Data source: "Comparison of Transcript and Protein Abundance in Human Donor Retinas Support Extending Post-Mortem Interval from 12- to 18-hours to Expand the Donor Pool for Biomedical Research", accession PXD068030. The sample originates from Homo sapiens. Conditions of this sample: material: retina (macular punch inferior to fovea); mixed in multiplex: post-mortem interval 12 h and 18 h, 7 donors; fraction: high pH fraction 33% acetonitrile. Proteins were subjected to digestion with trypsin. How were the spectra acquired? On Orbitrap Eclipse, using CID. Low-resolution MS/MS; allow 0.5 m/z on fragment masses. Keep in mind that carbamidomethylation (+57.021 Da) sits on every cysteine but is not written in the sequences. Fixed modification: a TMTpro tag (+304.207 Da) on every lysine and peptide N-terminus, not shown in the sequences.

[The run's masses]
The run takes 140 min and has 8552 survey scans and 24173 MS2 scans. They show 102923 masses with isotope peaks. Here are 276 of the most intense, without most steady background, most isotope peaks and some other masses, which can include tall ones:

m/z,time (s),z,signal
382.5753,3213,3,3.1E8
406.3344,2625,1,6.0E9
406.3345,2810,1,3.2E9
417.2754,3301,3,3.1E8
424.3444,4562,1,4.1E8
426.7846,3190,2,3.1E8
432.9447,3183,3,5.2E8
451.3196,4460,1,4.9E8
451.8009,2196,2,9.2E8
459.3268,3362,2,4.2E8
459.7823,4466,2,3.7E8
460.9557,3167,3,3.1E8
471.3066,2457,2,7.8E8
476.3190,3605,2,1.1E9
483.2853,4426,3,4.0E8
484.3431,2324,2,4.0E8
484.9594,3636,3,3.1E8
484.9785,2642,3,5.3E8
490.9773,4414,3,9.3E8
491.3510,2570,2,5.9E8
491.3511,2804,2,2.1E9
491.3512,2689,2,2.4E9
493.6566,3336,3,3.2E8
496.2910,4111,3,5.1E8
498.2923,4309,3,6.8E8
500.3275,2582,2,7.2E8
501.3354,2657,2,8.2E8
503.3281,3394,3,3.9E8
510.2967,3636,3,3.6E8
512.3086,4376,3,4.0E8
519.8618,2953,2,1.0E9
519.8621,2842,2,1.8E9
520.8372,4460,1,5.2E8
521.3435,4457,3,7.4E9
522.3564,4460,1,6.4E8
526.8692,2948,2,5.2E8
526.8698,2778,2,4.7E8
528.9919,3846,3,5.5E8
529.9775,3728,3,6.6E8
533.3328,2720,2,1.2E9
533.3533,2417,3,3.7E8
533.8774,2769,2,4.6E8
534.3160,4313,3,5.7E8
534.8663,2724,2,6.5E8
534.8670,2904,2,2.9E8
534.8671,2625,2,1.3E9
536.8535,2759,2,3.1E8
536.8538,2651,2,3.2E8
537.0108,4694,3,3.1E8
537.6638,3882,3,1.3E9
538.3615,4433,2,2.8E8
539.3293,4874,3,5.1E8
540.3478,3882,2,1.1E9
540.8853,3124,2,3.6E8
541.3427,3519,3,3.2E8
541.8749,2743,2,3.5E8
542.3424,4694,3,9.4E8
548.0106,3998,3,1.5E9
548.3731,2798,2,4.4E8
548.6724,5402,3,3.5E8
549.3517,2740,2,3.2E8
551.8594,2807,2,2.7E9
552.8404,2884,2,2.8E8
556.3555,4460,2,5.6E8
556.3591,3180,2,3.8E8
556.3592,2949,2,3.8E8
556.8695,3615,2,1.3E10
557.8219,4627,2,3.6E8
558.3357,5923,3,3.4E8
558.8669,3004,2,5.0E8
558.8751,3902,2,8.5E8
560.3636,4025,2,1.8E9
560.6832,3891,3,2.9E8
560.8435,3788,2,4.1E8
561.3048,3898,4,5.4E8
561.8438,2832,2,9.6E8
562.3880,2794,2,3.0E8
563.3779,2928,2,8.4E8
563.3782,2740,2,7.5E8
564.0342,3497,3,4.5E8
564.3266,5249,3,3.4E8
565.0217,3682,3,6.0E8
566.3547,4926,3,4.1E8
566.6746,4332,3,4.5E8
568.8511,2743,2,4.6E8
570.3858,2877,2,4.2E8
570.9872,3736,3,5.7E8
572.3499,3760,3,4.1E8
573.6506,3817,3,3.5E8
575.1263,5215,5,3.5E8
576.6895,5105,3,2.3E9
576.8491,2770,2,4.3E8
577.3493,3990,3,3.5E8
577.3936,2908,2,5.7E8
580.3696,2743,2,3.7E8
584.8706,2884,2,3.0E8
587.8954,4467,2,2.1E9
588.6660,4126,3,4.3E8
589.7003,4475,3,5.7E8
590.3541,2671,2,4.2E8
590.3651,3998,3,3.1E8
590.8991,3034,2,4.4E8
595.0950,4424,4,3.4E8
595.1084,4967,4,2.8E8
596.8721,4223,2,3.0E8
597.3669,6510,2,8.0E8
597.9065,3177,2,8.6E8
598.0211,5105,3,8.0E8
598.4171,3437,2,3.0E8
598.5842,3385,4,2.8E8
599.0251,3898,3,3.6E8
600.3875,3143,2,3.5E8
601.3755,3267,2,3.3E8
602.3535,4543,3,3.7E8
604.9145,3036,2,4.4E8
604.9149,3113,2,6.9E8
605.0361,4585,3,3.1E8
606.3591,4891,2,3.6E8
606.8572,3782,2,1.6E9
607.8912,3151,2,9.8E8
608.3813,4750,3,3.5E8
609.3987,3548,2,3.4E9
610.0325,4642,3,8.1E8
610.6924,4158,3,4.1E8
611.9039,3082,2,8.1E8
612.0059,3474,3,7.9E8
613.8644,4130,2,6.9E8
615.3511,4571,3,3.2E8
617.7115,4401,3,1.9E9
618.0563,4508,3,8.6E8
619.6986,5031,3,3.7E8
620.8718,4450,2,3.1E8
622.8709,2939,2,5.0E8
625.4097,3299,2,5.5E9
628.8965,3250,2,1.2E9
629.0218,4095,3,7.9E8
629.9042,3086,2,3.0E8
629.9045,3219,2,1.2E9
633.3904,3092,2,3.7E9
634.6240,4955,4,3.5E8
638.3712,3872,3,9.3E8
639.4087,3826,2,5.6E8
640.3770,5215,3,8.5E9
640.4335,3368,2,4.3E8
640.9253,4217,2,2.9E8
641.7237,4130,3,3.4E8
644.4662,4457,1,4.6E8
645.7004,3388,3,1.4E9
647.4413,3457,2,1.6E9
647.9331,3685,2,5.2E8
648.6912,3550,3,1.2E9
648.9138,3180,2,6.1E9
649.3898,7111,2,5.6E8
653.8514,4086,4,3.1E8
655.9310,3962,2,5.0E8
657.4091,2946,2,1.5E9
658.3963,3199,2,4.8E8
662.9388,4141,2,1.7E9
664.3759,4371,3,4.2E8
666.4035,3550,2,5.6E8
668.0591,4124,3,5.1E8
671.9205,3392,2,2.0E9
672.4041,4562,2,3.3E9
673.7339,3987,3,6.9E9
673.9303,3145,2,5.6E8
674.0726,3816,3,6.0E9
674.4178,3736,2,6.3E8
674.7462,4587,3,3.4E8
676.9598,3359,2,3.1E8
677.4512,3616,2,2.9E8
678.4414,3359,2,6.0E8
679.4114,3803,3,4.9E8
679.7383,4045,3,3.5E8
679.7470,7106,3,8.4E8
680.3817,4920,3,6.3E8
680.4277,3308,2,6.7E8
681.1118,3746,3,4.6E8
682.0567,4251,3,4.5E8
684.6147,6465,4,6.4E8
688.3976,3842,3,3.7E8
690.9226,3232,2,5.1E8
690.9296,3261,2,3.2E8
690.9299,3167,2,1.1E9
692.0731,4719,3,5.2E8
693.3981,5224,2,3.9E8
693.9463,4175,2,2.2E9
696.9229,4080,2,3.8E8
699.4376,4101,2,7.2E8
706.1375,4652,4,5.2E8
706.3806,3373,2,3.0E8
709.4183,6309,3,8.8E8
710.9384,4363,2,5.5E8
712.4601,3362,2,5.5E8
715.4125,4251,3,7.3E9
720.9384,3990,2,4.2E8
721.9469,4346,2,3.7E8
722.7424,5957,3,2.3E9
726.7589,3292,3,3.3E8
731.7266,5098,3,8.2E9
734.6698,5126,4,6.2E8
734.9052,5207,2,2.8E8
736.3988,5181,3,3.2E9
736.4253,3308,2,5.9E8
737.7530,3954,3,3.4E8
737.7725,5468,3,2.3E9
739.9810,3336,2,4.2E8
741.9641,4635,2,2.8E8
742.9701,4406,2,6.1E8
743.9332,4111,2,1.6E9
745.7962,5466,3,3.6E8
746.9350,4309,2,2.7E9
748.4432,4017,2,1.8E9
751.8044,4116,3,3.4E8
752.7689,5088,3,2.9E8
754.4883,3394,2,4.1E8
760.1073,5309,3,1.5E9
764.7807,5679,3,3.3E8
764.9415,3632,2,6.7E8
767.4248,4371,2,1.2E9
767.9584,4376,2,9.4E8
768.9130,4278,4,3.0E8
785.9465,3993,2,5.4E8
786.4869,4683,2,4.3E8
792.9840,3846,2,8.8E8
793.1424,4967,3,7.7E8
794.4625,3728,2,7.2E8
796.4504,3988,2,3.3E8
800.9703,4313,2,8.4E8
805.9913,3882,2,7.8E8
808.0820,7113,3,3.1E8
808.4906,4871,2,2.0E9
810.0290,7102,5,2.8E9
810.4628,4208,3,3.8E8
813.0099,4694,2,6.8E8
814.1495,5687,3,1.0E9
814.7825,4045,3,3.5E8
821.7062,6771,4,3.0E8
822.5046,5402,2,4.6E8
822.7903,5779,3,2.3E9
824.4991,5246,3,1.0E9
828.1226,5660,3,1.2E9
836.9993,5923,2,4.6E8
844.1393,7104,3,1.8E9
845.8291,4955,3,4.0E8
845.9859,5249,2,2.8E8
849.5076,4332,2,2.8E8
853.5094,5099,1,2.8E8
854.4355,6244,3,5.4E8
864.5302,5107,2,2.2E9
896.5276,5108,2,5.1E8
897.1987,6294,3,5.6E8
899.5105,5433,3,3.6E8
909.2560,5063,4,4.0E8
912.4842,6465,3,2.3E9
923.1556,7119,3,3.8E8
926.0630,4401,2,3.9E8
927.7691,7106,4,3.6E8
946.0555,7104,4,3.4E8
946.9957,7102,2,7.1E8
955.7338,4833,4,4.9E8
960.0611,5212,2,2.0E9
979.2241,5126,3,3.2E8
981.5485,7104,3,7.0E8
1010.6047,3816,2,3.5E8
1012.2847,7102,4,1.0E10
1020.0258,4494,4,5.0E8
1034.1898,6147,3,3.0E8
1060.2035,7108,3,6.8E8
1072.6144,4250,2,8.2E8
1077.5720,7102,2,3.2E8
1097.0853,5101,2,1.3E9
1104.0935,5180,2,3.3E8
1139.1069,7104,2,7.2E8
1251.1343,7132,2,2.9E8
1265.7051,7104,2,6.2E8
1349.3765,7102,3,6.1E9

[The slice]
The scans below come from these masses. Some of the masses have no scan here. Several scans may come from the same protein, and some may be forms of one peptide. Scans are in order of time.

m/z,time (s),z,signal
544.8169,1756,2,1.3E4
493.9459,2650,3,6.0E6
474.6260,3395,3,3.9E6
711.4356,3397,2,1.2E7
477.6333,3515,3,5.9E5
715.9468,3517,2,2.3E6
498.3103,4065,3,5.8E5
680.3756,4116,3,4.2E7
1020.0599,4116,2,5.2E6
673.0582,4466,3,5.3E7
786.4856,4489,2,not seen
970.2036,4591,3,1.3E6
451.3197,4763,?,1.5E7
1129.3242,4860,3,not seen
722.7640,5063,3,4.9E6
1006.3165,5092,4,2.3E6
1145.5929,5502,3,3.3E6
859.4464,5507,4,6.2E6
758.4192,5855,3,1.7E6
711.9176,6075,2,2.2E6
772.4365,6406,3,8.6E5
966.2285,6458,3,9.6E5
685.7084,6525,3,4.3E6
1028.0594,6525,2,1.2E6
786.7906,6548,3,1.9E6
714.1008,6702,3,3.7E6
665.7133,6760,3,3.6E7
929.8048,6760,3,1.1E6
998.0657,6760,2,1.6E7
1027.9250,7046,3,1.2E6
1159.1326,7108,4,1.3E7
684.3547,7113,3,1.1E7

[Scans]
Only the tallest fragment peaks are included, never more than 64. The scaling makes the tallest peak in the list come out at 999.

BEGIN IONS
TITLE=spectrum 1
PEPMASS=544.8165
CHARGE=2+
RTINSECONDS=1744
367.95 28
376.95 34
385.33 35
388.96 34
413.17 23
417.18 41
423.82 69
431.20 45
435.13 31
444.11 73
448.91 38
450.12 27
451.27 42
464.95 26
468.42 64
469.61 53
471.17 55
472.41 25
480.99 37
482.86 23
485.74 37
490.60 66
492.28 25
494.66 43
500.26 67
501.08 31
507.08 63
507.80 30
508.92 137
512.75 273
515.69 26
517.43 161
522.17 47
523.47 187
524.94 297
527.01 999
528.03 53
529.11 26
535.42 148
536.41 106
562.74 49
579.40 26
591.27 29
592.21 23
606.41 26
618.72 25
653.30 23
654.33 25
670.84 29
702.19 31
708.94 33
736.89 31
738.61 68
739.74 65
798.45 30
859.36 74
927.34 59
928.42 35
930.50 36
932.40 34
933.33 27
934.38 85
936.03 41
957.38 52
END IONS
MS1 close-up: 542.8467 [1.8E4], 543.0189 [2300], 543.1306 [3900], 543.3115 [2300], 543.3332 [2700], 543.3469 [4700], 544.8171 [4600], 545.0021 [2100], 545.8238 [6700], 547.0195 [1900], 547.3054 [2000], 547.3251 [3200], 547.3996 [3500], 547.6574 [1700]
Potential peptides: none found

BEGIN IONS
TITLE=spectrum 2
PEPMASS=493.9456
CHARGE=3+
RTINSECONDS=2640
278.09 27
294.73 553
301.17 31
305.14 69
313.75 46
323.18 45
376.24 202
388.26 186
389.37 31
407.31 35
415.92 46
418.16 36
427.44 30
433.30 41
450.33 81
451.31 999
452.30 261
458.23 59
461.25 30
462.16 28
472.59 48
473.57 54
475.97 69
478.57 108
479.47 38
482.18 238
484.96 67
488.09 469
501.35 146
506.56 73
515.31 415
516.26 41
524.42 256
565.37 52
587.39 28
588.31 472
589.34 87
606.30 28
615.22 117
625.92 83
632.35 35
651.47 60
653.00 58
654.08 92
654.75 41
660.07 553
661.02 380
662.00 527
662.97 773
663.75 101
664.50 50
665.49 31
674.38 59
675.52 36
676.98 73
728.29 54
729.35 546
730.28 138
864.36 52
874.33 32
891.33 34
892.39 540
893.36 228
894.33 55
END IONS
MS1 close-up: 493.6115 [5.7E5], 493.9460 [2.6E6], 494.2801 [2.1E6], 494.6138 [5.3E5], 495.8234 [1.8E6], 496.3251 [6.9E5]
Potential peptides: no reliable match

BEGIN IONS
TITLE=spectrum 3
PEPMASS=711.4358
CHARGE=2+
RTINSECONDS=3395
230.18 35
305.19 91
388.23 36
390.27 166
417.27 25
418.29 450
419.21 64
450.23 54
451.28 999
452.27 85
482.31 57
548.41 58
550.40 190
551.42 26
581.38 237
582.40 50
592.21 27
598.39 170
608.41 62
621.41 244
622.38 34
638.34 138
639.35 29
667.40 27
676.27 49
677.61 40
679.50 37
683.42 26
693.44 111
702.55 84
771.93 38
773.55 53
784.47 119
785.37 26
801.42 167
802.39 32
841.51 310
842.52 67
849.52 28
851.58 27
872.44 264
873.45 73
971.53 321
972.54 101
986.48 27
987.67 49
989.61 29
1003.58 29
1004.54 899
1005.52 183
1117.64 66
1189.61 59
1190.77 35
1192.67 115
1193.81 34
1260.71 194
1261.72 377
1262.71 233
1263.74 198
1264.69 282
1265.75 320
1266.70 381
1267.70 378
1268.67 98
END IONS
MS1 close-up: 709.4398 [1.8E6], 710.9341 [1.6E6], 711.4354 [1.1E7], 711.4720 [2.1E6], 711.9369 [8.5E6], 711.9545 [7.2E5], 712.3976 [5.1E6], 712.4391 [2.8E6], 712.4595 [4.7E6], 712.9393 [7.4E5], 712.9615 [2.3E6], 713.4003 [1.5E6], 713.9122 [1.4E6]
Potential peptides:
1) IYGYAVK	high
From: Thiol S-methyltransferase TMT1A (TMT1A, Q9H8H3)
Annotation:
390.27	a(1)+
418.29	b(1)+
419.21	b(1)+ M+1
451.28	y(1)+
452.27	y(1)+ M+1
550.40	y(2)+
551.42	y(2)+ M+1
581.38	b(2)+
582.40	b(2)+ M+1
621.41	y(3)+
622.38	y(3)+ M+1
638.34	b(3)+
639.35	b(3)+ M+1
702.55	p-H2O++
784.47	y(4)+
785.37	y(4)+ M+1
801.42	b(4)+
802.39	b(4)+ M+1
841.51	y(5)+
842.52	y(5)+ M+1
872.44	b(5)+
873.45	b(5)+ M+1
971.53	b(6)+
972.54	b(6)+ M+1
1004.54	y(6)+
1005.52	y(6)+ M+1

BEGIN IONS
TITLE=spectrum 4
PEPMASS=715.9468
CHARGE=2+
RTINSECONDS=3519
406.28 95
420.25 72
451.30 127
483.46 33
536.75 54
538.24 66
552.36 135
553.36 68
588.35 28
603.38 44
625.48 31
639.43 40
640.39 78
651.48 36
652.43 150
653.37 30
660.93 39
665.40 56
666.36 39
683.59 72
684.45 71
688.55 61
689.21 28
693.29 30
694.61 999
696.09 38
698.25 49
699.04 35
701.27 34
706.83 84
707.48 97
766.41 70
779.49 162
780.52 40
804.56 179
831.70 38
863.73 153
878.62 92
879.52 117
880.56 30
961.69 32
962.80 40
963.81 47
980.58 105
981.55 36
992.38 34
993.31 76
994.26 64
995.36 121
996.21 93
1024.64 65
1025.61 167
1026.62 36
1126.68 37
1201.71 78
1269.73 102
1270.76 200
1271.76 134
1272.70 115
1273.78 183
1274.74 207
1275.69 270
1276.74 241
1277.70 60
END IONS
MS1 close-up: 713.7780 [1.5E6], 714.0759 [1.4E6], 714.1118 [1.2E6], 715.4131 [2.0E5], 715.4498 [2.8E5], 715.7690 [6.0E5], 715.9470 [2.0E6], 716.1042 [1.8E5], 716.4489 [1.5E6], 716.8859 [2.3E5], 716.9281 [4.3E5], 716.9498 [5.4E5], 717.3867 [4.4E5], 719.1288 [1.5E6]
Potential peptides:
1) TFVNLTK	high
From: Zinc finger protein 574 (ZNF574, Q6ZN55)
Annotation:
406.28	b(1)+
451.30	y(1)+
552.36	y(2)+
553.36	b(2)+
652.43	b(3)+
653.37	b(3)+ M+1
665.40	y(3)+
706.83	p-H2O++
766.41	b(4)+
779.49	y(4)+
780.52	y(4)+ M+1
878.62	y(5)+
879.52	b(5)+
880.56	b(5)+ M+1
980.58	b(6)+
981.55	b(6)+ M+1
1025.61	y(6)+
1026.62	y(6)+ M+1

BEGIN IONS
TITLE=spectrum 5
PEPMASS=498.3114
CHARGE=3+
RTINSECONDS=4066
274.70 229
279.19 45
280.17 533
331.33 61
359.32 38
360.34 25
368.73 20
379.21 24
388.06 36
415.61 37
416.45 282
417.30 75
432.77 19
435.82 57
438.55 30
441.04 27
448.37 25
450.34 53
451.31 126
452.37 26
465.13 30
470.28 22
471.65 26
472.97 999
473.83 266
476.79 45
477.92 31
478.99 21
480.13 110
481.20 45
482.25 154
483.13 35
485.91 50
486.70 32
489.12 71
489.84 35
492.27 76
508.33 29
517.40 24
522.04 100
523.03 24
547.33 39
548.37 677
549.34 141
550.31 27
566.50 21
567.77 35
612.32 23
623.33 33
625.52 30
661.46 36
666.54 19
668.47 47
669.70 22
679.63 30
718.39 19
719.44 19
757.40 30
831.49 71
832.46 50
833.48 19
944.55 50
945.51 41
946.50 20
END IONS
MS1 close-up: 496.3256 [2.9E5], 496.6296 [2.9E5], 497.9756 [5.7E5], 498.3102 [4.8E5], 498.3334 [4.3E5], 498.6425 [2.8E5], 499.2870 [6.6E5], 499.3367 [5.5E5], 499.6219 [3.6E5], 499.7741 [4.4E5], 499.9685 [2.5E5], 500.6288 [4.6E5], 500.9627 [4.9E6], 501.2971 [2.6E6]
Potential peptides:
1) ILEDGLPK	medium
2) DELGIPLK	very low
More than one sequence is compatible with the scan.
Annotation for the first candidate:
274.70	y(2)++
416.45	b(5)++
451.31	y(1)+
452.37	y(1)+ M+1
472.97	y(6)-H2O++ or b(6)++
482.25	y(6)++
522.04	b(7)++
548.37	y(2)+
549.34	y(2)+ M+1
661.46	y(3)+
718.39	y(4)+

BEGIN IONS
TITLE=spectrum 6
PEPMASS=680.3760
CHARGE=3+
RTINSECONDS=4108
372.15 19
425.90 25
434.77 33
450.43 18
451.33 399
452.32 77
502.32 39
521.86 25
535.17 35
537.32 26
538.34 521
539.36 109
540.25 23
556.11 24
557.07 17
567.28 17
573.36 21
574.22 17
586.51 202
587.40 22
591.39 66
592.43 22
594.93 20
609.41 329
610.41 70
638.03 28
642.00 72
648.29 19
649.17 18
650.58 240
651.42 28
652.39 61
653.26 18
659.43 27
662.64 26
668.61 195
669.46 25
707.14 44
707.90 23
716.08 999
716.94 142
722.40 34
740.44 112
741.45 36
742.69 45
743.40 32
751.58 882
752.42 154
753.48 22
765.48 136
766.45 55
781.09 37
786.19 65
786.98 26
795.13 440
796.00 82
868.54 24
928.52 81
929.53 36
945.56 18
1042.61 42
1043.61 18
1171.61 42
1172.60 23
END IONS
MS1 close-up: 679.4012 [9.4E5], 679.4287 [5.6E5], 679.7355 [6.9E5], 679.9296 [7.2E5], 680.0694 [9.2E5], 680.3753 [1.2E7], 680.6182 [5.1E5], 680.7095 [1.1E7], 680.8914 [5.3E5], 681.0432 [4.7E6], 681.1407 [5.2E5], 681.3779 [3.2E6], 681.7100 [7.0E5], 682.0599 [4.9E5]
Potential peptides:
1) FTVIYNEQMASK	high
From: Thiol S-methyltransferase TMT1A (TMT1A, Q9H8H3)
Annotation:
434.77	y(5)++
451.33	y(1)+
521.86	b(6)++
538.34	y(2)+
539.36	y(2)+ M+1
586.51	b(7)++
591.39	y(3)-H2O+
609.41	y(3)+
610.41	y(3)+ M+1
638.03	y(8)++
650.58	b(8)++
652.39	b(3)+
653.26	b(3)+ M+1
716.08	b(9)++
722.40	y(4)-H2O+
740.44	y(4)+
741.45	y(4)+ M+1
751.58	b(10)++
765.48	b(4)+
766.45	b(4)+ M+1
795.13	b(11)++
868.54	y(5)+
928.52	b(5)+
929.53	b(5)+ M+1
1042.61	b(6)+
1043.61	b(6)+ M+1
1171.61	b(7)+
1172.60	b(7)+ M+1

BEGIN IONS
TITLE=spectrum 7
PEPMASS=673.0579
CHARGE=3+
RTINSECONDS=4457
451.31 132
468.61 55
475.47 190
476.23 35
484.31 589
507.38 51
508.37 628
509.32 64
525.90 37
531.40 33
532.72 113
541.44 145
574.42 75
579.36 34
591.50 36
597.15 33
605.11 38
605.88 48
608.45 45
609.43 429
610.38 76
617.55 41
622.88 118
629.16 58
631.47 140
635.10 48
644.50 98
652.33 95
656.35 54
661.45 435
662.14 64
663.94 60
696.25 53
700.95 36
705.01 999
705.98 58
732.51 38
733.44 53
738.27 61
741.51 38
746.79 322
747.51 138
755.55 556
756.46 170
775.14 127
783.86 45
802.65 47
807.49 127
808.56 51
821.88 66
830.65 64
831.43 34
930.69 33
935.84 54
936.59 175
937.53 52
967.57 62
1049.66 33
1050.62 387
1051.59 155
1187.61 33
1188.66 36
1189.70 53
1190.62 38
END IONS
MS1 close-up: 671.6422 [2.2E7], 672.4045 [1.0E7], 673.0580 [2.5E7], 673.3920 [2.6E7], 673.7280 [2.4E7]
Potential peptides:
1) IILYENPNFTGK	high
From: Beta-crystallin B2 (CRYBB2, P43320)
Annotation:
451.31	y(1)+
475.47	y(6)-H2O++
484.31	y(6)++
508.37	y(2)+
509.32	y(2)+ M+1
525.90	b(6)++
531.40	b(2)+
541.44	y(7)++
574.42	b(7)++
605.88	y(8)++
609.43	y(3)+
610.38	y(3)+ M+1
631.47	b(8)++
644.50	b(3)+
705.01	b(9)++
755.55	b(10)++
756.46	y(4)+
775.14	b(11)-H2O++
807.49	b(4)+
808.56	b(4)+ M+1
936.59	b(5)+
937.53	b(5)+ M+1
967.57	y(6)+
1050.62	b(6)+
1051.59	b(6)+ M+1

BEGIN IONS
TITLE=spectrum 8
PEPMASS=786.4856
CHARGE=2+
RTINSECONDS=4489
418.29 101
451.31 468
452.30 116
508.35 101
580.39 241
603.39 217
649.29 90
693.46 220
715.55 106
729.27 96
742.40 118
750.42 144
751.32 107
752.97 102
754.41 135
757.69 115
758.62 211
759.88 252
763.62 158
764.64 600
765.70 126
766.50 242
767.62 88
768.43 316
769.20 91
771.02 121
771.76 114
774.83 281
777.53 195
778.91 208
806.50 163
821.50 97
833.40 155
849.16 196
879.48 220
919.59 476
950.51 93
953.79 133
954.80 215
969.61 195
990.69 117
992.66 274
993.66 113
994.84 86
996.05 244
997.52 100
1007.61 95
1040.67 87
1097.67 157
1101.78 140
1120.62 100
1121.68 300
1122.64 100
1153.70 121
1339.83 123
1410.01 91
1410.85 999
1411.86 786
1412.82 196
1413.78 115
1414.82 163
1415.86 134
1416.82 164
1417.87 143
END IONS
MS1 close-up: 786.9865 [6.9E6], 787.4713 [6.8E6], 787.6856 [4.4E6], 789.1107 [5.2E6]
Potential peptides:
1) GLQYLLEK	fairly high
From: Beta-crystallin B2 (CRYBB2, P43320)
Annotation:
451.31	y(1)+
452.30	y(1)+ M+1
580.39	y(2)+
603.39	b(3)+
693.46	y(3)+
766.50	b(4)+
767.62	b(4)+ M+1
777.53	p-H2O++
806.50	y(4)+
879.48	b(5)+
969.61	y(5)+
992.66	b(6)+
993.66	b(6)+ M+1
1097.67	y(6)+
1121.68	b(7)+
1122.64	b(7)+ M+1

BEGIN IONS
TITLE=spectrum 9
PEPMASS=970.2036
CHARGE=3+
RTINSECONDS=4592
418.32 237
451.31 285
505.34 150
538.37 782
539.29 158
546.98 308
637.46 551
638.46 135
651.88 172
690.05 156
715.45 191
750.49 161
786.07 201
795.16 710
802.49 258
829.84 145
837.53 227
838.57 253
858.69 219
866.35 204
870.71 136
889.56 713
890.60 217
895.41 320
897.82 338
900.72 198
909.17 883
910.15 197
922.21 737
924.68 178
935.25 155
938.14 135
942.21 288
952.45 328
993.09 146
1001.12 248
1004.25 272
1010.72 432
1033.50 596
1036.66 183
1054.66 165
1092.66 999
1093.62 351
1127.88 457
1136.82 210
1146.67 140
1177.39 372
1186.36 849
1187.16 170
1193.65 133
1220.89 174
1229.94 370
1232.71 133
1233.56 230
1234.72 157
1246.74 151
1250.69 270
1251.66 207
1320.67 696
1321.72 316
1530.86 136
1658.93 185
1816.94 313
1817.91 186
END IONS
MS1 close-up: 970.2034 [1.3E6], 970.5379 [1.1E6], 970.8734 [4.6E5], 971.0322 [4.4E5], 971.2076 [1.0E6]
Potential peptides:
1) ISPLSSPCSSPLQGTPASSLVSK	high
From: cGMP-inhibited 3',5'-cyclic phosphodiesterase 3A (PDE3A, Q14432)
Annotation:
418.32	b(1)+
451.31	y(1)+
505.34	b(2)+
538.37	y(2)+
539.29	y(2)+ M+1
546.98	y(8)++
637.46	y(3)+
638.46	y(3)+ M+1
690.05	y(11)++
715.45	b(4)+
750.49	y(4)+
786.07	y(13)-H2O++
795.16	y(13)++
802.49	b(5)+
837.53	y(5)+
838.57	y(14)++
858.69	b(14)++
889.56	b(6)+
890.60	b(6)+ M+1
909.17	b(15)++
924.68	y(6)+
993.09	b(17)++
1010.72	y(17)++
1036.66	b(18)++
1092.66	y(8)+
1093.62	y(8)+ M+1
1127.88	b(20)-H2O++
1136.82	b(20)++
1146.67	b(8)+
1177.39	b(21)-H2O++
1186.36	b(21)++
1193.65	y(9)+
1220.89	b(22)-H2O++
1229.94	b(22)++
1232.71	y(10)-H2O+
1233.56	b(9)+
1234.72	b(9)+ M+1
1250.69	y(10)+
1251.66	y(10)+ M+1
1320.67	b(10)+
1321.72	b(10)+ M+1
1530.86	b(12)+
1658.93	b(13)+ or y(14)-NH3+
1816.94	b(15)+
1817.91	b(15)+ M+1

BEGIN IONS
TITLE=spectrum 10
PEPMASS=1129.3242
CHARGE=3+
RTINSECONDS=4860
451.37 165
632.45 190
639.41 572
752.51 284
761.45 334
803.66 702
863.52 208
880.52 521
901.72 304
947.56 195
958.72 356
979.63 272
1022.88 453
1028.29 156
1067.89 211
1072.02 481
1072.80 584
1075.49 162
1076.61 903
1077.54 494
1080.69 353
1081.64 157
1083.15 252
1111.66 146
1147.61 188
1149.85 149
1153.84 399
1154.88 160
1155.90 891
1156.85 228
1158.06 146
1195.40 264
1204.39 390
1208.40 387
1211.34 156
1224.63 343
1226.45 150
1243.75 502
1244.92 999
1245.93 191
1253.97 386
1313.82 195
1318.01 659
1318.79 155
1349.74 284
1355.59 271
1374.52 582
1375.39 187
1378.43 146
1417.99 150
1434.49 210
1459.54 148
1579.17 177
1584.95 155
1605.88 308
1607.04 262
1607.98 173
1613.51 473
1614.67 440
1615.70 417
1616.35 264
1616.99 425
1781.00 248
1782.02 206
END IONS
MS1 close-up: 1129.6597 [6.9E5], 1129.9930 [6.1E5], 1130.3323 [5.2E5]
Potential peptides:
1) TILEWEPKPVNQVYTVQISTK	high
From: Tissue factor (F3, P13726)
Annotation:
451.37	y(1)+
632.45	b(3)+
639.41	y(3)+
752.51	y(4)+
761.45	b(4)+
803.66	b(8)++
863.52	y(5)-NH3+
880.52	y(5)+
901.72	b(10)++
947.56	b(5)+
958.72	b(11)++
979.63	y(6)+
1022.88	b(12)++
1072.02	b(13)++
1076.61	b(6)+
1077.54	b(6)+ M+1
1080.69	y(7)+
1081.64	y(7)+ M+1
1153.84	b(14)++
1155.90	y(15)++
1195.40	b(15)-H2O++
1204.39	b(15)++
1211.34	y(16)-H2O++
1243.75	y(8)+
1244.92	b(16)-H2O++
1253.97	b(16)++
1318.01	b(17)++
1374.52	b(18)++
1417.99	b(19)++
1434.49	y(19)++
1459.54	b(20)-H2O++
1584.95	y(11)+
1605.88	b(8)+
1607.04	b(8)+ M+1
1781.00	y(13)+
1782.02	y(13)+ M+1

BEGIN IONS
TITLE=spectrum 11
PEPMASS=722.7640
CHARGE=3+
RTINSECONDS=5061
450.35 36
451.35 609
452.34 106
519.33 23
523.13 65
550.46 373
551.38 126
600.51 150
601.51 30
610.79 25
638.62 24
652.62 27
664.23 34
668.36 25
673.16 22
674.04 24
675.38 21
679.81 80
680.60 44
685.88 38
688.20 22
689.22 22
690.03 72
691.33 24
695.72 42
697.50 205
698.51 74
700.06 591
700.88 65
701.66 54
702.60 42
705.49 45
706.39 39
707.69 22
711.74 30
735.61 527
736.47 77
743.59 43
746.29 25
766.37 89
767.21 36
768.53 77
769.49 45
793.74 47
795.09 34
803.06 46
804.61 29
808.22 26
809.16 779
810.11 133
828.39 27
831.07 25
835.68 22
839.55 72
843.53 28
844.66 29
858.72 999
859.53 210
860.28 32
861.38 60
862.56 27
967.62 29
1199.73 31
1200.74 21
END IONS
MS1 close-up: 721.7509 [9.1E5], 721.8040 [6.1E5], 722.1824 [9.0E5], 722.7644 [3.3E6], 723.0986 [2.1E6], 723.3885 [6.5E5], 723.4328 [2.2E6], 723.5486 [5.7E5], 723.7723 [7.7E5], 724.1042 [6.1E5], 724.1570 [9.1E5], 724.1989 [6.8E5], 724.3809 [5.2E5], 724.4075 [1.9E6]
Potential peptides:
1) TLPNIQEVQAAFVK	high
From: Myotubularin-related protein 10 (MTMR10, Q9NXD2)
Annotation:
451.35	y(1)+
452.34	y(1)+ M+1
519.33	b(2)+
550.46	y(2)+
551.38	y(2)+ M+1
600.51	b(8)++
697.50	y(3)+
698.51	y(3)+ M+1
700.06	b(10)++
735.61	b(11)++
768.53	y(4)+
769.49	y(4)+ M+1
809.16	b(12)++
839.55	y(5)+
843.53	b(5)+
858.72	b(13)++
967.62	y(6)+
1199.73	b(8)+
1200.74	b(8)+ M+1

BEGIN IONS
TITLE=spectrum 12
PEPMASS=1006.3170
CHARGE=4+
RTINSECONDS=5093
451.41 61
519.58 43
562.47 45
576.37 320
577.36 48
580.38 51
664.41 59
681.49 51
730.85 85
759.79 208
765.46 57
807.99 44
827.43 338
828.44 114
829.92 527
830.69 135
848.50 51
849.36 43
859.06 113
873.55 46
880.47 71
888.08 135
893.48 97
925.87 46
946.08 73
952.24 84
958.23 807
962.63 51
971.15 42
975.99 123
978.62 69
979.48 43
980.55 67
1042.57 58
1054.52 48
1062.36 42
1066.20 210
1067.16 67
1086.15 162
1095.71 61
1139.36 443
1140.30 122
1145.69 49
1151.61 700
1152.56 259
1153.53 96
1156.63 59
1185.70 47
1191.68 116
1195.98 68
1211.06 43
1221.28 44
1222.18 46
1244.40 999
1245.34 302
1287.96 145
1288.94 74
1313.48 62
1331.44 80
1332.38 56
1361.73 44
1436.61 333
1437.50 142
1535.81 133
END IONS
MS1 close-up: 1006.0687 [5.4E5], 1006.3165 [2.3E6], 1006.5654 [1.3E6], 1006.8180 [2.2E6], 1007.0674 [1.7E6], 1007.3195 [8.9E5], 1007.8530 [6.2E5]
Potential peptides:
1) SSGGAYPNIPLSSPLPGVPKPVFATVDGQEK	high
From: Mitochondrial-processing peptidase subunit alpha (PMPCA, Q10713)
Annotation:
562.47	y(2)-H2O+
576.37	y(8)++ or b(9)++
580.38	y(2)+
664.41	b(5)+
759.79	y(16)+++
765.46	y(4)+
827.43	b(6)+
828.44	b(6)+ M+1
829.92	y(18)+++
859.06	y(19)+++
873.55	b(15)++
880.47	y(5)+
888.08	y(20)+++
958.23	y(22)+++
1066.20	y(25)+++
1139.36	y(16)++
1151.61	y(8)+ or b(9)+
1195.98	y(17)++
1244.40	y(18)++
1287.96	y(19)++
1313.48	b(21)++
1331.44	y(20)++
1361.73	b(11)+
1436.61	y(22)++ or b(23)++
1535.81	b(13)+

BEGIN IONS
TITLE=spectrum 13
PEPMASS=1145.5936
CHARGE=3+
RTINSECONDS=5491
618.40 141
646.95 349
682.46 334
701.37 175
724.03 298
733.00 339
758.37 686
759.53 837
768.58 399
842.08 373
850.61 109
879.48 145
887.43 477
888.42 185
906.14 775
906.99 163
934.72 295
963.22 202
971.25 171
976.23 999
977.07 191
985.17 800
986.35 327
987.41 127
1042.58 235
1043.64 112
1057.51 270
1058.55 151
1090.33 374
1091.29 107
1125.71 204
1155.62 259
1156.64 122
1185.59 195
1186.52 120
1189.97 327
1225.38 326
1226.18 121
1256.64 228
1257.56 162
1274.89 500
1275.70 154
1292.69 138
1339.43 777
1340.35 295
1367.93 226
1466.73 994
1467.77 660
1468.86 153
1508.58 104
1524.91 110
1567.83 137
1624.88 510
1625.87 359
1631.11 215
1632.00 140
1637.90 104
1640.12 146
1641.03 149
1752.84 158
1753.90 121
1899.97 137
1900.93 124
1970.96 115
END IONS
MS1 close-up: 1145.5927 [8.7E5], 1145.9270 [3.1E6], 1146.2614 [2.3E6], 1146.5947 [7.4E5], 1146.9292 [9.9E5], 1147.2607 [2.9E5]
Potential peptides:
1) DVVFNYLHATAFQGTPLAQAVEGPSENVR	high
From: Cytochrome b-c1 complex subunit 1, mitochondrial (UQCRC1, P31930)
Annotation:
618.40	b(3)+
646.95	b(8)++
682.46	b(9)++
701.37	y(6)+
733.00	b(10)++
758.37	y(7)+
768.58	b(11)++
842.08	b(12)++
879.48	b(5)+
887.43	y(8)+
888.42	y(8)+ M+1
906.14	b(13)++
934.72	b(14)++
976.23	b(15)-H2O++
985.17	b(15)++
1042.58	b(6)+
1043.64	b(6)+ M+1
1057.51	y(10)+
1058.55	y(10)+ M+1
1090.33	b(17)++
1125.71	b(18)++
1155.62	b(7)+
1156.64	b(7)+ M+1
1185.59	y(11)+
1186.52	y(11)+ M+1
1189.97	b(19)++
1225.38	b(20)++
1256.64	y(12)+
1257.56	y(12)+ M+1
1274.89	b(21)++
1292.69	b(8)+
1339.43	b(22)++
1367.93	b(23)++
1466.73	y(14)+
1467.77	y(14)+ M+1
1508.58	y(28)++
1567.83	y(15)+
1624.88	y(16)+
1625.87	y(16)+ M+1
1631.11	b(28)++
1752.84	y(17)+
1753.90	y(17)+ M+1
1899.97	y(18)+
1900.93	y(18)+ M+1
1970.96	y(19)+

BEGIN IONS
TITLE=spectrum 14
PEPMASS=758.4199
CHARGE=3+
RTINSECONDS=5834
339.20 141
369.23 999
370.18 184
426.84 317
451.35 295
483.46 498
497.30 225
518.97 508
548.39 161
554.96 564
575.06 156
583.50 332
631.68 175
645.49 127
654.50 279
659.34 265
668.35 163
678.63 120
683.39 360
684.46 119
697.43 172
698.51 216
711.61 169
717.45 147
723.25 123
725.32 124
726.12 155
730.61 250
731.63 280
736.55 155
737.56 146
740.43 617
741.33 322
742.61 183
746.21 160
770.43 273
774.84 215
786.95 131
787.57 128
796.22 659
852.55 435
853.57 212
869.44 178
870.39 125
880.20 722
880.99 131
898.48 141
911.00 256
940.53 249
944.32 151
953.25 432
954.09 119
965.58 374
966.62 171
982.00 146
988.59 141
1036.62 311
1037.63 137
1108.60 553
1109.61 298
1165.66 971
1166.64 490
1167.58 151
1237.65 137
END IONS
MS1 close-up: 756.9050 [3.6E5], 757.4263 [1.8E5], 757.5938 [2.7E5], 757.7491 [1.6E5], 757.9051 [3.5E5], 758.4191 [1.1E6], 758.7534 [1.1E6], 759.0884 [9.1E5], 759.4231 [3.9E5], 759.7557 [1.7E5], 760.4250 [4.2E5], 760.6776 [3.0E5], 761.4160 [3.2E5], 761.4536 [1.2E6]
Potential peptides:
1) FAMVVIAEPLQSWQPPR	high
From: Plexin-B2 (PLXNB2, O15031)
Annotation:
369.23	y(3)+
370.18	y(3)+ M+1
497.30	y(4)+
554.96	y(9)++
583.50	b(8)++
683.39	y(5)+
684.46	y(5)+ M+1
711.61	y(12)++
770.43	y(6)+
786.95	b(12)-H2O++
796.22	b(12)++
852.55	b(5)+
853.57	b(5)+ M+1
880.20	b(13)-H2O++
898.48	y(7)+
953.25	b(14)++
965.58	b(6)+
966.62	b(6)+ M+1
1036.62	b(7)+
1037.63	b(7)+ M+1
1108.60	y(9)+
1109.61	y(9)+ M+1
1165.66	b(8)+
1166.64	b(8)+ M+1
1237.65	y(10)+

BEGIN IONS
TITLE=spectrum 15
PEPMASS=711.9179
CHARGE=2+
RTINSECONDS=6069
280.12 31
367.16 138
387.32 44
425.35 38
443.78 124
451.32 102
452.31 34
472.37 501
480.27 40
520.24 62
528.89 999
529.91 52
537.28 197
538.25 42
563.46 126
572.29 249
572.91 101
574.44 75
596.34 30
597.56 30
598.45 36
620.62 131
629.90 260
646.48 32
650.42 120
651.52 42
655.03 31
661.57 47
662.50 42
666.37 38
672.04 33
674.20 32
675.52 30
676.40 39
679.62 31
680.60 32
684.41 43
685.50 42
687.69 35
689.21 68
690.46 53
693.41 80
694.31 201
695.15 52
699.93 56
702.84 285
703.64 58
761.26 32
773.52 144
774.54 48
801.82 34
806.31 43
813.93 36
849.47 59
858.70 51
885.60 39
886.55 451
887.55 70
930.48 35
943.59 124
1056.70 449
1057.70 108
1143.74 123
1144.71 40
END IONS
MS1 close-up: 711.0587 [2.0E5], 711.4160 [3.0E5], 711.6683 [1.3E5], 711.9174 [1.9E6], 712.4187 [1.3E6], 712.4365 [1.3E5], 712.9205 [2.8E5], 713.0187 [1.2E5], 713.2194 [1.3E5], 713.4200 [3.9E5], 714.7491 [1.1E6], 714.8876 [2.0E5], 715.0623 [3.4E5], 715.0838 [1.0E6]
Potential peptides:
1) GLVQALGLSNF	high
From: Aldo-keto reductase family 1 member A1 (AKR1A1, P14550)
Annotation:
280.12	y(2)+
367.16	y(3)+
480.27	y(4)+
520.24	y(5)-NH3+
537.28	y(5)+
538.25	y(5)+ M+1
574.44	b(3)+
650.42	y(6)+
651.52	y(6)+ M+1
684.41	b(4)-H2O+
702.84	p-H2O++
773.52	b(5)+
774.54	b(5)+ M+1
849.47	y(8)+
886.55	b(6)+
887.55	b(6)+ M+1
930.48	y(9)-H2O+
943.59	b(7)+
1056.70	b(8)+
1057.70	b(8)+ M+1
1143.74	b(9)+
1144.71	b(9)+ M+1

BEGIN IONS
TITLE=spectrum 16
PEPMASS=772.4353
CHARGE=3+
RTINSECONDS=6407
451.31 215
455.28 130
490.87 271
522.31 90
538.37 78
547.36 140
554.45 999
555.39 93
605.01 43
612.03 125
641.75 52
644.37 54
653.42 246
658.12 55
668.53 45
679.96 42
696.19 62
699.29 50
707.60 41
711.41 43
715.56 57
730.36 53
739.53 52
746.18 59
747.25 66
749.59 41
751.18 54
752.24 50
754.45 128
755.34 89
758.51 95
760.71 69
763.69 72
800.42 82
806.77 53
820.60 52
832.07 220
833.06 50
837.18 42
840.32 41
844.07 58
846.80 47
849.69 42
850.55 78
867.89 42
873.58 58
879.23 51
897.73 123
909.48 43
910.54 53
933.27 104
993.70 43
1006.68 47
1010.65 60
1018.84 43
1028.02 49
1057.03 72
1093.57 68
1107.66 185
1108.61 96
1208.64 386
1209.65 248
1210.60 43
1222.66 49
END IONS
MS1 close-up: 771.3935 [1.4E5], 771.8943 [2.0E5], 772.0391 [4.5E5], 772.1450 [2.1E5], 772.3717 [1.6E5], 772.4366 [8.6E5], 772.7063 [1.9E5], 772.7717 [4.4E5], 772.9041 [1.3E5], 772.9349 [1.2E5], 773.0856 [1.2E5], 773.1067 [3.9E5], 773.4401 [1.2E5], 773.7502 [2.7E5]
Potential peptides:
1) LSDFAAALDPPLFMAK	high
From: Sodium channel protein type 7 subunit alpha (SCN7A, Q01118)
Annotation:
451.31	y(1)+
455.28	b(6)++
490.87	b(7)++
522.31	y(2)+
547.36	b(8)++
554.45	y(7)++
612.03	y(8)++
653.42	y(3)+
668.53	y(9)++
758.51	b(12)++
800.42	y(4)+
832.07	b(13)++
897.73	b(14)++
909.48	b(6)+
933.27	b(15)++
1010.65	y(6)+
1093.57	b(8)+
1107.66	y(7)+
1108.61	y(7)+ M+1
1208.64	b(9)+
1209.65	b(9)+ M+1
1222.66	y(8)+

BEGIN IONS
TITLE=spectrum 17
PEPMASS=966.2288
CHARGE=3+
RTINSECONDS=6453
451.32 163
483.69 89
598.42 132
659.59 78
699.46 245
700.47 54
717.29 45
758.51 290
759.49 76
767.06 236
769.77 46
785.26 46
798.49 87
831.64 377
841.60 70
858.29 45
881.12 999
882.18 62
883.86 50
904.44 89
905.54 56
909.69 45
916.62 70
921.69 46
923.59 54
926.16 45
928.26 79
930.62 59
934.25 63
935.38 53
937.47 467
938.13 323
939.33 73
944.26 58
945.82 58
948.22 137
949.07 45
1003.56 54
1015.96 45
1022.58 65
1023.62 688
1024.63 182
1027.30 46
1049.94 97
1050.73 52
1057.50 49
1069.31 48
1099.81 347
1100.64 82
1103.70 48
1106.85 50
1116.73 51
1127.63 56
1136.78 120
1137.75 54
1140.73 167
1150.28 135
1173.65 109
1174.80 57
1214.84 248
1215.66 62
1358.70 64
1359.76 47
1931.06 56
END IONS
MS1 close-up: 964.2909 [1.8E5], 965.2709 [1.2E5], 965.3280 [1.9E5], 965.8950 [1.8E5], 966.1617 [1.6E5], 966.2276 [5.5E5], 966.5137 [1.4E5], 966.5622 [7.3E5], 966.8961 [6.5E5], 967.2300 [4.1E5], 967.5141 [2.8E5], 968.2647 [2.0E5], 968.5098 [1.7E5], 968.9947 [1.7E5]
Potential peptides:
1) LLQVPSSAFADVEVLGPAVTFK	high
From: Receptor-type tyrosine-protein phosphatase N2 (PTPRN2, Q92932)
Annotation:
451.32	y(1)+
483.69	y(6)++
598.42	y(2)+
659.59	b(3)+
699.46	y(3)+
700.47	y(3)+ M+1
758.51	b(4)+
759.49	b(4)+ M+1
767.06	b(12)++
798.49	y(4)+
831.64	b(13)++
881.12	b(14)++
937.47	b(15)++
1023.62	y(7)+
1024.63	y(7)+ M+1
1049.94	b(18)++
1099.81	b(19)++
1136.78	y(8)+
1137.75	y(8)+ M+1
1150.28	b(20)++
1214.84	b(21)-H2O++
1931.06	b(16)+

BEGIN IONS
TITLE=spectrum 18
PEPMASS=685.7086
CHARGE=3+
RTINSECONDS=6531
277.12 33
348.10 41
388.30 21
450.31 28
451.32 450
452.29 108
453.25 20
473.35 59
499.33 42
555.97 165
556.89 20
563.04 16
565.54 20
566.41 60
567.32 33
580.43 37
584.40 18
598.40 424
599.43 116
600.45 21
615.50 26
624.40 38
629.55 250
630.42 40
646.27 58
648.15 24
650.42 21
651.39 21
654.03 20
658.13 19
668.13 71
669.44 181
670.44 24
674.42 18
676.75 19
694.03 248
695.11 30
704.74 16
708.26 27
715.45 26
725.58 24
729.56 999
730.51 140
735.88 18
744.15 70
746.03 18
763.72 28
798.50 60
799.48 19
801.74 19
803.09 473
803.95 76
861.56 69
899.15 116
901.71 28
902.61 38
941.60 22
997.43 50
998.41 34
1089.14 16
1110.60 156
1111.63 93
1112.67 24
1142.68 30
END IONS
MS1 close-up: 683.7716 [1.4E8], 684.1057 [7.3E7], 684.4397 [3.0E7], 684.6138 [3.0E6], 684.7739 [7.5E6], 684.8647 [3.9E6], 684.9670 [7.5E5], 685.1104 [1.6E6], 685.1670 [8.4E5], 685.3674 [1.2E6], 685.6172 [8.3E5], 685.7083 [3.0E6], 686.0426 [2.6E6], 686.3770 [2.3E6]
Potential peptides:
1) LFEDMGLFEAFK	high
From: cGMP-inhibited 3',5'-cyclic phosphodiesterase 3A (PDE3A, Q14432)
Annotation:
451.32	y(1)+
452.29	y(1)+ M+1
473.35	y(5)++
499.33	b(6)++
555.97	b(7)++
580.43	y(2)-H2O+
598.40	y(2)+
599.43	y(2)+ M+1
629.55	b(8)++
669.44	y(3)+
670.44	y(3)+ M+1
694.03	b(9)++
729.56	b(10)++
798.50	y(4)+
799.48	y(4)+ M+1
803.09	b(11)++
997.43	b(6)+
998.41	b(6)+ M+1
1110.60	b(7)+
1111.63	b(7)+ M+1

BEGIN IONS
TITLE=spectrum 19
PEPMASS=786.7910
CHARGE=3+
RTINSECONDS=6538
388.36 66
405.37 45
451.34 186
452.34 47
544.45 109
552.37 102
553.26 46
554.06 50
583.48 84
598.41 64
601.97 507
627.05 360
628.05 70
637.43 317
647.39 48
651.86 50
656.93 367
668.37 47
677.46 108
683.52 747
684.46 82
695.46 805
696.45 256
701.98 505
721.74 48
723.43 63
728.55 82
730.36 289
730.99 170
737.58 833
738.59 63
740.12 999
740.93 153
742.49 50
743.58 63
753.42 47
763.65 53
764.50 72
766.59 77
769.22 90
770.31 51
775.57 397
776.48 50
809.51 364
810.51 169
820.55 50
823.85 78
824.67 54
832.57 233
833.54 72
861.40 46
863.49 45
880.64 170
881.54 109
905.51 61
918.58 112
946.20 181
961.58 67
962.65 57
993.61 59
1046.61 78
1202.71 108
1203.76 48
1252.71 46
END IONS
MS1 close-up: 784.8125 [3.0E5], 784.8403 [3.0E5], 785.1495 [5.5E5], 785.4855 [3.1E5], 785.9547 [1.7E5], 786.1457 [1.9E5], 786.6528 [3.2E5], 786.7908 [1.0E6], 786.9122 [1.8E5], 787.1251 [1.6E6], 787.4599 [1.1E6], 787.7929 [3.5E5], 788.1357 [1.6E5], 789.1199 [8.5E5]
Potential peptides:
1) VVSEIESGFLLANPFK	high
From: Sodium channel protein type 7 subunit alpha (SCN7A, Q01118)
Annotation:
405.37	y(4)++
451.34	y(1)+
452.34	y(1)+ M+1
544.45	b(8)-H2O++
598.41	y(2)+
627.05	b(9)++
677.46	y(3)-H2O+
683.52	b(10)++
695.46	y(3)+
696.45	y(3)+ M+1
730.99	b(11)-H2O++
740.12	b(11)++
766.59	b(12)-H2O++
775.57	b(12)++
809.51	y(4)+
810.51	y(4)+ M+1
820.55	y(12)++
832.57	b(5)+
833.54	b(5)+ M+1
863.49	y(5)-NH3+
880.64	y(5)+
881.54	y(5)+ M+1
961.58	b(6)+
993.61	y(6)+
1252.71	b(9)+

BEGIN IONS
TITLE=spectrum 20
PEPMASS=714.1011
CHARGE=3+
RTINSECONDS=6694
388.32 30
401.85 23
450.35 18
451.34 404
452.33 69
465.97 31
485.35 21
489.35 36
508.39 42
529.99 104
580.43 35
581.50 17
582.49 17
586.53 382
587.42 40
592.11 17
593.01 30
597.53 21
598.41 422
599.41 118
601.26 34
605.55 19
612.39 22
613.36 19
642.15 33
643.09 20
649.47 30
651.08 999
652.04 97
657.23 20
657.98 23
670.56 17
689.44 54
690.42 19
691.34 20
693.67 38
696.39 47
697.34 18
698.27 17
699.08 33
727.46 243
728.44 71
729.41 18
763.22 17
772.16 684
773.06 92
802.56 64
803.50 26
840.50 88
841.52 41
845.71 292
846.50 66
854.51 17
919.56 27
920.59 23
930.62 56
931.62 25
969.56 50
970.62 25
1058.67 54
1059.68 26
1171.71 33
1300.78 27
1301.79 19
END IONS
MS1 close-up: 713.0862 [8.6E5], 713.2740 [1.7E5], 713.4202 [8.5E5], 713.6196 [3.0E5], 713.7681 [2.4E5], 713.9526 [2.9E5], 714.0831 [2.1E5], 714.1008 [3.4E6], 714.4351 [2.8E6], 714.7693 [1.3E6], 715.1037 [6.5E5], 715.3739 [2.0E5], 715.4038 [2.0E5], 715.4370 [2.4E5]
Potential peptides:
1) AISILQQLEIEFK	high
From: Eukaryotic initiation factor 4A-II (EIF4A2, Q14240)
Annotation:
451.34	y(1)+
452.33	y(1)+ M+1
465.97	b(6)++
485.35	y(5)++
489.35	b(2)+
529.99	b(7)++
580.43	y(2)-H2O+
581.50	y(2)-H2O+ M+1
586.53	b(8)++
598.41	y(2)+
599.41	y(2)+ M+1
651.08	b(9)++
689.44	b(4)+
690.42	b(4)+ M+1
727.46	y(3)+
728.44	y(3)+ M+1
772.16	b(11)++
802.56	b(5)+
803.50	b(5)+ M+1
840.50	y(4)+
841.52	y(4)+ M+1
845.71	b(12)++
930.62	b(6)+
931.62	b(6)+ M+1
969.56	y(5)+
970.62	y(5)+ M+1
1058.67	b(7)+
1059.68	b(7)+ M+1
1171.71	b(8)+
1300.78	b(9)+
1301.79	b(9)+ M+1

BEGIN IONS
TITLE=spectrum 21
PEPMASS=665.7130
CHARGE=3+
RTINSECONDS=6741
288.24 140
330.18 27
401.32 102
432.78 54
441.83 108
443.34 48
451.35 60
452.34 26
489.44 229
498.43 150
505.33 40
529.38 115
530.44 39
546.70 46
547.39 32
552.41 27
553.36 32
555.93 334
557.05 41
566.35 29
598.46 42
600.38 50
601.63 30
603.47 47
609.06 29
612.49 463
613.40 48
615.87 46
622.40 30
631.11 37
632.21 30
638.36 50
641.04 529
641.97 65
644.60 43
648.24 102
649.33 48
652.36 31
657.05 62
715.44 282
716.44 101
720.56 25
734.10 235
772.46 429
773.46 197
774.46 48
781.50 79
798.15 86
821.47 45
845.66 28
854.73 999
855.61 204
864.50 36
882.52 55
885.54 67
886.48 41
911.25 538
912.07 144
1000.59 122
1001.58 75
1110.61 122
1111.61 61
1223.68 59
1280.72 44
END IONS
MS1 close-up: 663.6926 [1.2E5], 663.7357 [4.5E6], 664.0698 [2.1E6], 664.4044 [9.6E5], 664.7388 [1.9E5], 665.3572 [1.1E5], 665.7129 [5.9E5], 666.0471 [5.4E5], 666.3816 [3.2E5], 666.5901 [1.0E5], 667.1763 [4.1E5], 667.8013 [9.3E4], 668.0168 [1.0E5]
Potential peptides:
1) TVFETLDIGWQLLR	high
From: V-type proton ATPase subunit B, brain isoform (ATP6V1B2, P21281)
Annotation:
288.24	y(2)+
401.32	y(3)+
441.83	b(5)++
443.34	y(7)++
498.43	b(6)++
505.33	b(2)+
529.38	y(4)+
530.44	y(4)+ M+1
555.93	b(7)++
612.49	b(8)++
641.04	b(9)++
652.36	b(3)+
715.44	y(5)+
716.44	y(5)+ M+1
734.10	b(10)++
772.46	y(6)+
773.46	y(6)+ M+1
781.50	b(4)+
798.15	b(11)++
854.73	b(12)++
864.50	b(5)-H2O+
882.52	b(5)+
885.54	y(7)+
886.48	y(7)+ M+1
911.25	b(13)++
1000.59	y(8)+
1001.58	y(8)+ M+1
1110.61	b(7)+
1111.61	b(7)+ M+1
1223.68	b(8)+
1280.72	b(9)+

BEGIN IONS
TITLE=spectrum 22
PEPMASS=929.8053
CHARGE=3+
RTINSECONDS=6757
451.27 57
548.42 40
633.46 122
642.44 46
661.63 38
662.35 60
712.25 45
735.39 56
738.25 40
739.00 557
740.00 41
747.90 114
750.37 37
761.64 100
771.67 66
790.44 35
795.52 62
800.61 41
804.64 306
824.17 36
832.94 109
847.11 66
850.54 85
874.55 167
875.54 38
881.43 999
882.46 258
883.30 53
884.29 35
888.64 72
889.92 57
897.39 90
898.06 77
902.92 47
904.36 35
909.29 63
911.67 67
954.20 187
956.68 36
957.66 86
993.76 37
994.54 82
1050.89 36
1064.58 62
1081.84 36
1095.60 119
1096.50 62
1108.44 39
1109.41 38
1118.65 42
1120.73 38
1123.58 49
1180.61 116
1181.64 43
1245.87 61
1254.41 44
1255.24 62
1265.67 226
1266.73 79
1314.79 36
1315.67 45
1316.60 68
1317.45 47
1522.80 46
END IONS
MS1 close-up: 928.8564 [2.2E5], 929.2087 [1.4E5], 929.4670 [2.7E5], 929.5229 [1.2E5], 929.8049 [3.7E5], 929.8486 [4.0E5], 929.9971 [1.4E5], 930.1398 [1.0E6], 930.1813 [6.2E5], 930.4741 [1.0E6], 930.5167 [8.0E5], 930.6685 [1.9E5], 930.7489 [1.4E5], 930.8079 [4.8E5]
Potential peptides:
1) IEACMWGIGTAIGELPPYFMAR	fairly high
From: Vacuole membrane protein 1 (VMP1, Q96GC9)
Annotation:
633.46	b(8)++
739.00	b(11)-H2O++
747.90	b(11)++
761.64	y(14)++
804.64	b(12)++
832.94	b(13)++
847.11	y(16)++
881.43	y(7)+
882.46	y(7)+ M+1
897.39	b(14)++
954.20	b(15)++
994.54	y(8)+
1095.60	b(6)+
1096.50	b(6)+ M+1
1123.58	y(9)+
1180.61	y(10)+
1181.64	y(10)+ M+1
1265.67	b(8)+
1266.73	b(8)+ M+1
1522.80	y(14)+

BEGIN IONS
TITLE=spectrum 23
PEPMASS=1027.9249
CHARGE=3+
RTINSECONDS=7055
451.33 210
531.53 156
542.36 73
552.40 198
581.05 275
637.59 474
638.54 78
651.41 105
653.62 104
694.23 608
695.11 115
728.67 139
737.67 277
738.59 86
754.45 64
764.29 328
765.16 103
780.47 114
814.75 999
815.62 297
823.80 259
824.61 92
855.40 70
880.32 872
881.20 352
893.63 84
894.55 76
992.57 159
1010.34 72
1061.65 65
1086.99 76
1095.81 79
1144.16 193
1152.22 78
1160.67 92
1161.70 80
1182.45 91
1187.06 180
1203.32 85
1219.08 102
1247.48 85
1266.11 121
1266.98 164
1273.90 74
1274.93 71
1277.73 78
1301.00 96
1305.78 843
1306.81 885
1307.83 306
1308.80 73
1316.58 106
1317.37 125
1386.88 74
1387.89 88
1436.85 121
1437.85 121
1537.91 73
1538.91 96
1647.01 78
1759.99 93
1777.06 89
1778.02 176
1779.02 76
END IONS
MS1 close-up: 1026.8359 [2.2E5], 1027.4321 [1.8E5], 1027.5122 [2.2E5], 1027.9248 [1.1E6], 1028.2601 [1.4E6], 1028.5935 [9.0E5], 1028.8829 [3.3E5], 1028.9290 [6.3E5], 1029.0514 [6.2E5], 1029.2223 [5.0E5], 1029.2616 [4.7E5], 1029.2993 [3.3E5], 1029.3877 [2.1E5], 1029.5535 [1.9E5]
Potential peptides:
1) LN(+0.98)TSIQVVLLSATMPTDVLEVTK	low
2) LNTSIQ(+0.98)VVLLSATMPTDVLEVTK	very low
Positional isomers that this scan does not fully resolve.
From: Eukaryotic initiation factor 4A-II (EIF4A2, Q14240)
Annotation for the first candidate:
451.33	y(1)+
531.53	b(7)++
552.40	y(2)+
581.05	b(8)++
637.59	b(9)++
651.41	y(3)+
653.62	y(9)++
694.23	b(10)++
728.67	b(11)-H2O++
737.67	b(11)++
764.29	b(12)-H2O++
780.47	y(4)+
814.75	b(13)-H2O++
823.80	b(13)++
880.32	b(14)-H2O++
893.63	y(5)+
992.57	y(6)+
1061.65	b(7)+
1160.67	b(8)+
1161.70	b(8)+ M+1
1266.11	b(21)++ or y(21)-H2O++
1273.90	b(9)+
1274.93	b(9)+ M+1
1305.78	y(9)+
1316.58	b(22)++
1386.88	b(10)+
1436.85	y(10)+
1437.85	y(10)+ M+1
1537.91	y(11)+
1759.99	b(14)-NH3+
1777.06	b(14)+

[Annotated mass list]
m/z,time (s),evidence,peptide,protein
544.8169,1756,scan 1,unassigned,-
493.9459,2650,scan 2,unassigned,-
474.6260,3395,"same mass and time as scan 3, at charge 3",IYGYAVK,TMT1A
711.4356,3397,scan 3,IYGYAVK,TMT1A
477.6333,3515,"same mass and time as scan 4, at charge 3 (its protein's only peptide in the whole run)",TFVNLTK,ZNF574 (rests on one peptide)
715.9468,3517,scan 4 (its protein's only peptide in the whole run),TFVNLTK,ZNF574 (rests on one peptide)
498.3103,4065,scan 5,ILEDGLPK (uncertain),-
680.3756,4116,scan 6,FTVIYNEQMASK,TMT1A
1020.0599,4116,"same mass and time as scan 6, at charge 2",FTVIYNEQMASK,TMT1A
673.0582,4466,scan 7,IILYENPNFTGK,CRYBB2
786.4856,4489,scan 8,GLQYLLEK,CRYBB2
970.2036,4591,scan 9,ISPLSSPCSSPLQGTPASSLVSK,PDE3A
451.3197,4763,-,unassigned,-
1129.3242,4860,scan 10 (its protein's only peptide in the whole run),TILEWEPKPVNQVYTVQISTK,F3 (rests on one peptide)
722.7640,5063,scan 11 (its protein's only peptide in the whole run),TLPNIQEVQAAFVK,MTMR10 (rests on one peptide)
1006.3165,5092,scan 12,SSGGAYPNIPLSSPLPGVPKPVFATVDGQEK,PMPCA
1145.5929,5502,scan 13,DVVFNYLHATAFQGTPLAQAVEGPSENVR,UQCRC1
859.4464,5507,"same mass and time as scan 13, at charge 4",DVVFNYLHATAFQGTPLAQAVEGPSENVR,UQCRC1
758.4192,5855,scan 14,FAMVVIAEPLQSWQPPR,PLXNB2
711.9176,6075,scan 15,GLVQALGLSNF,AKR1A1
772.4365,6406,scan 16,LSDFAAALDPPLFMAK,SCN7A
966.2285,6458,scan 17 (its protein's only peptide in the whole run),LLQVPSSAFADVEVLGPAVTFK,PTPRN2 (rests on one peptide)
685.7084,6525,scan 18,LFEDMGLFEAFK,PDE3A
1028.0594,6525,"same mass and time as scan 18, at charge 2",LFEDMGLFEAFK,PDE3A
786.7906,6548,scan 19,VVSEIESGFLLANPFK,SCN7A
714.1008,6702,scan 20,AISILQQLEIEFK,EIF4A2
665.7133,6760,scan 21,TVFETLDIGWQLLR,ATP6V1B2
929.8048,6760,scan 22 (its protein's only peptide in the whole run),IEACMWGIGTAIGELPPYFMAR,VMP1 (rests on one peptide)
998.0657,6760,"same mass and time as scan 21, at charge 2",TVFETLDIGWQLLR,ATP6V1B2
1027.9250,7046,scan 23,LN(+0.98)TSIQVVLLSATMPTDVLEVTK (site uncertain),EIF4A2
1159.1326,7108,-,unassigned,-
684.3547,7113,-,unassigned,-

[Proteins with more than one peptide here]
- Scans 3 and 6: 2 peptides of Thiol S-methyltransferase TMT1A (TMT1A, Q9H8H3). These scans cover residues 43-54 and 238-244 of its 244 residues.
- Scans 7 and 8: 2 peptides of Beta-crystallin B2 (CRYBB2, P43320). These scans cover residues 109-120 and 161-168 of its 205 residues.
- Scans 9 and 18: 2 peptides of cGMP-inhibited 3',5'-cyclic phosphodiesterase 3A (PDE3A, Q14432). These scans cover residues 519-541 and 718-729 of its 1141 residues.
- Scans 16 and 19: 2 peptides of Sodium channel protein type 7 subunit alpha (SCN7A, Q01118). These scans cover residues 1538-1553 and 1595-1610 of its 1682 residues.
- Scans 20 and 23: 2 peptides of Eukaryotic initiation factor 4A-II (EIF4A2, Q14240). These scans cover residues 88-100 and 204-226 of its 407 residues.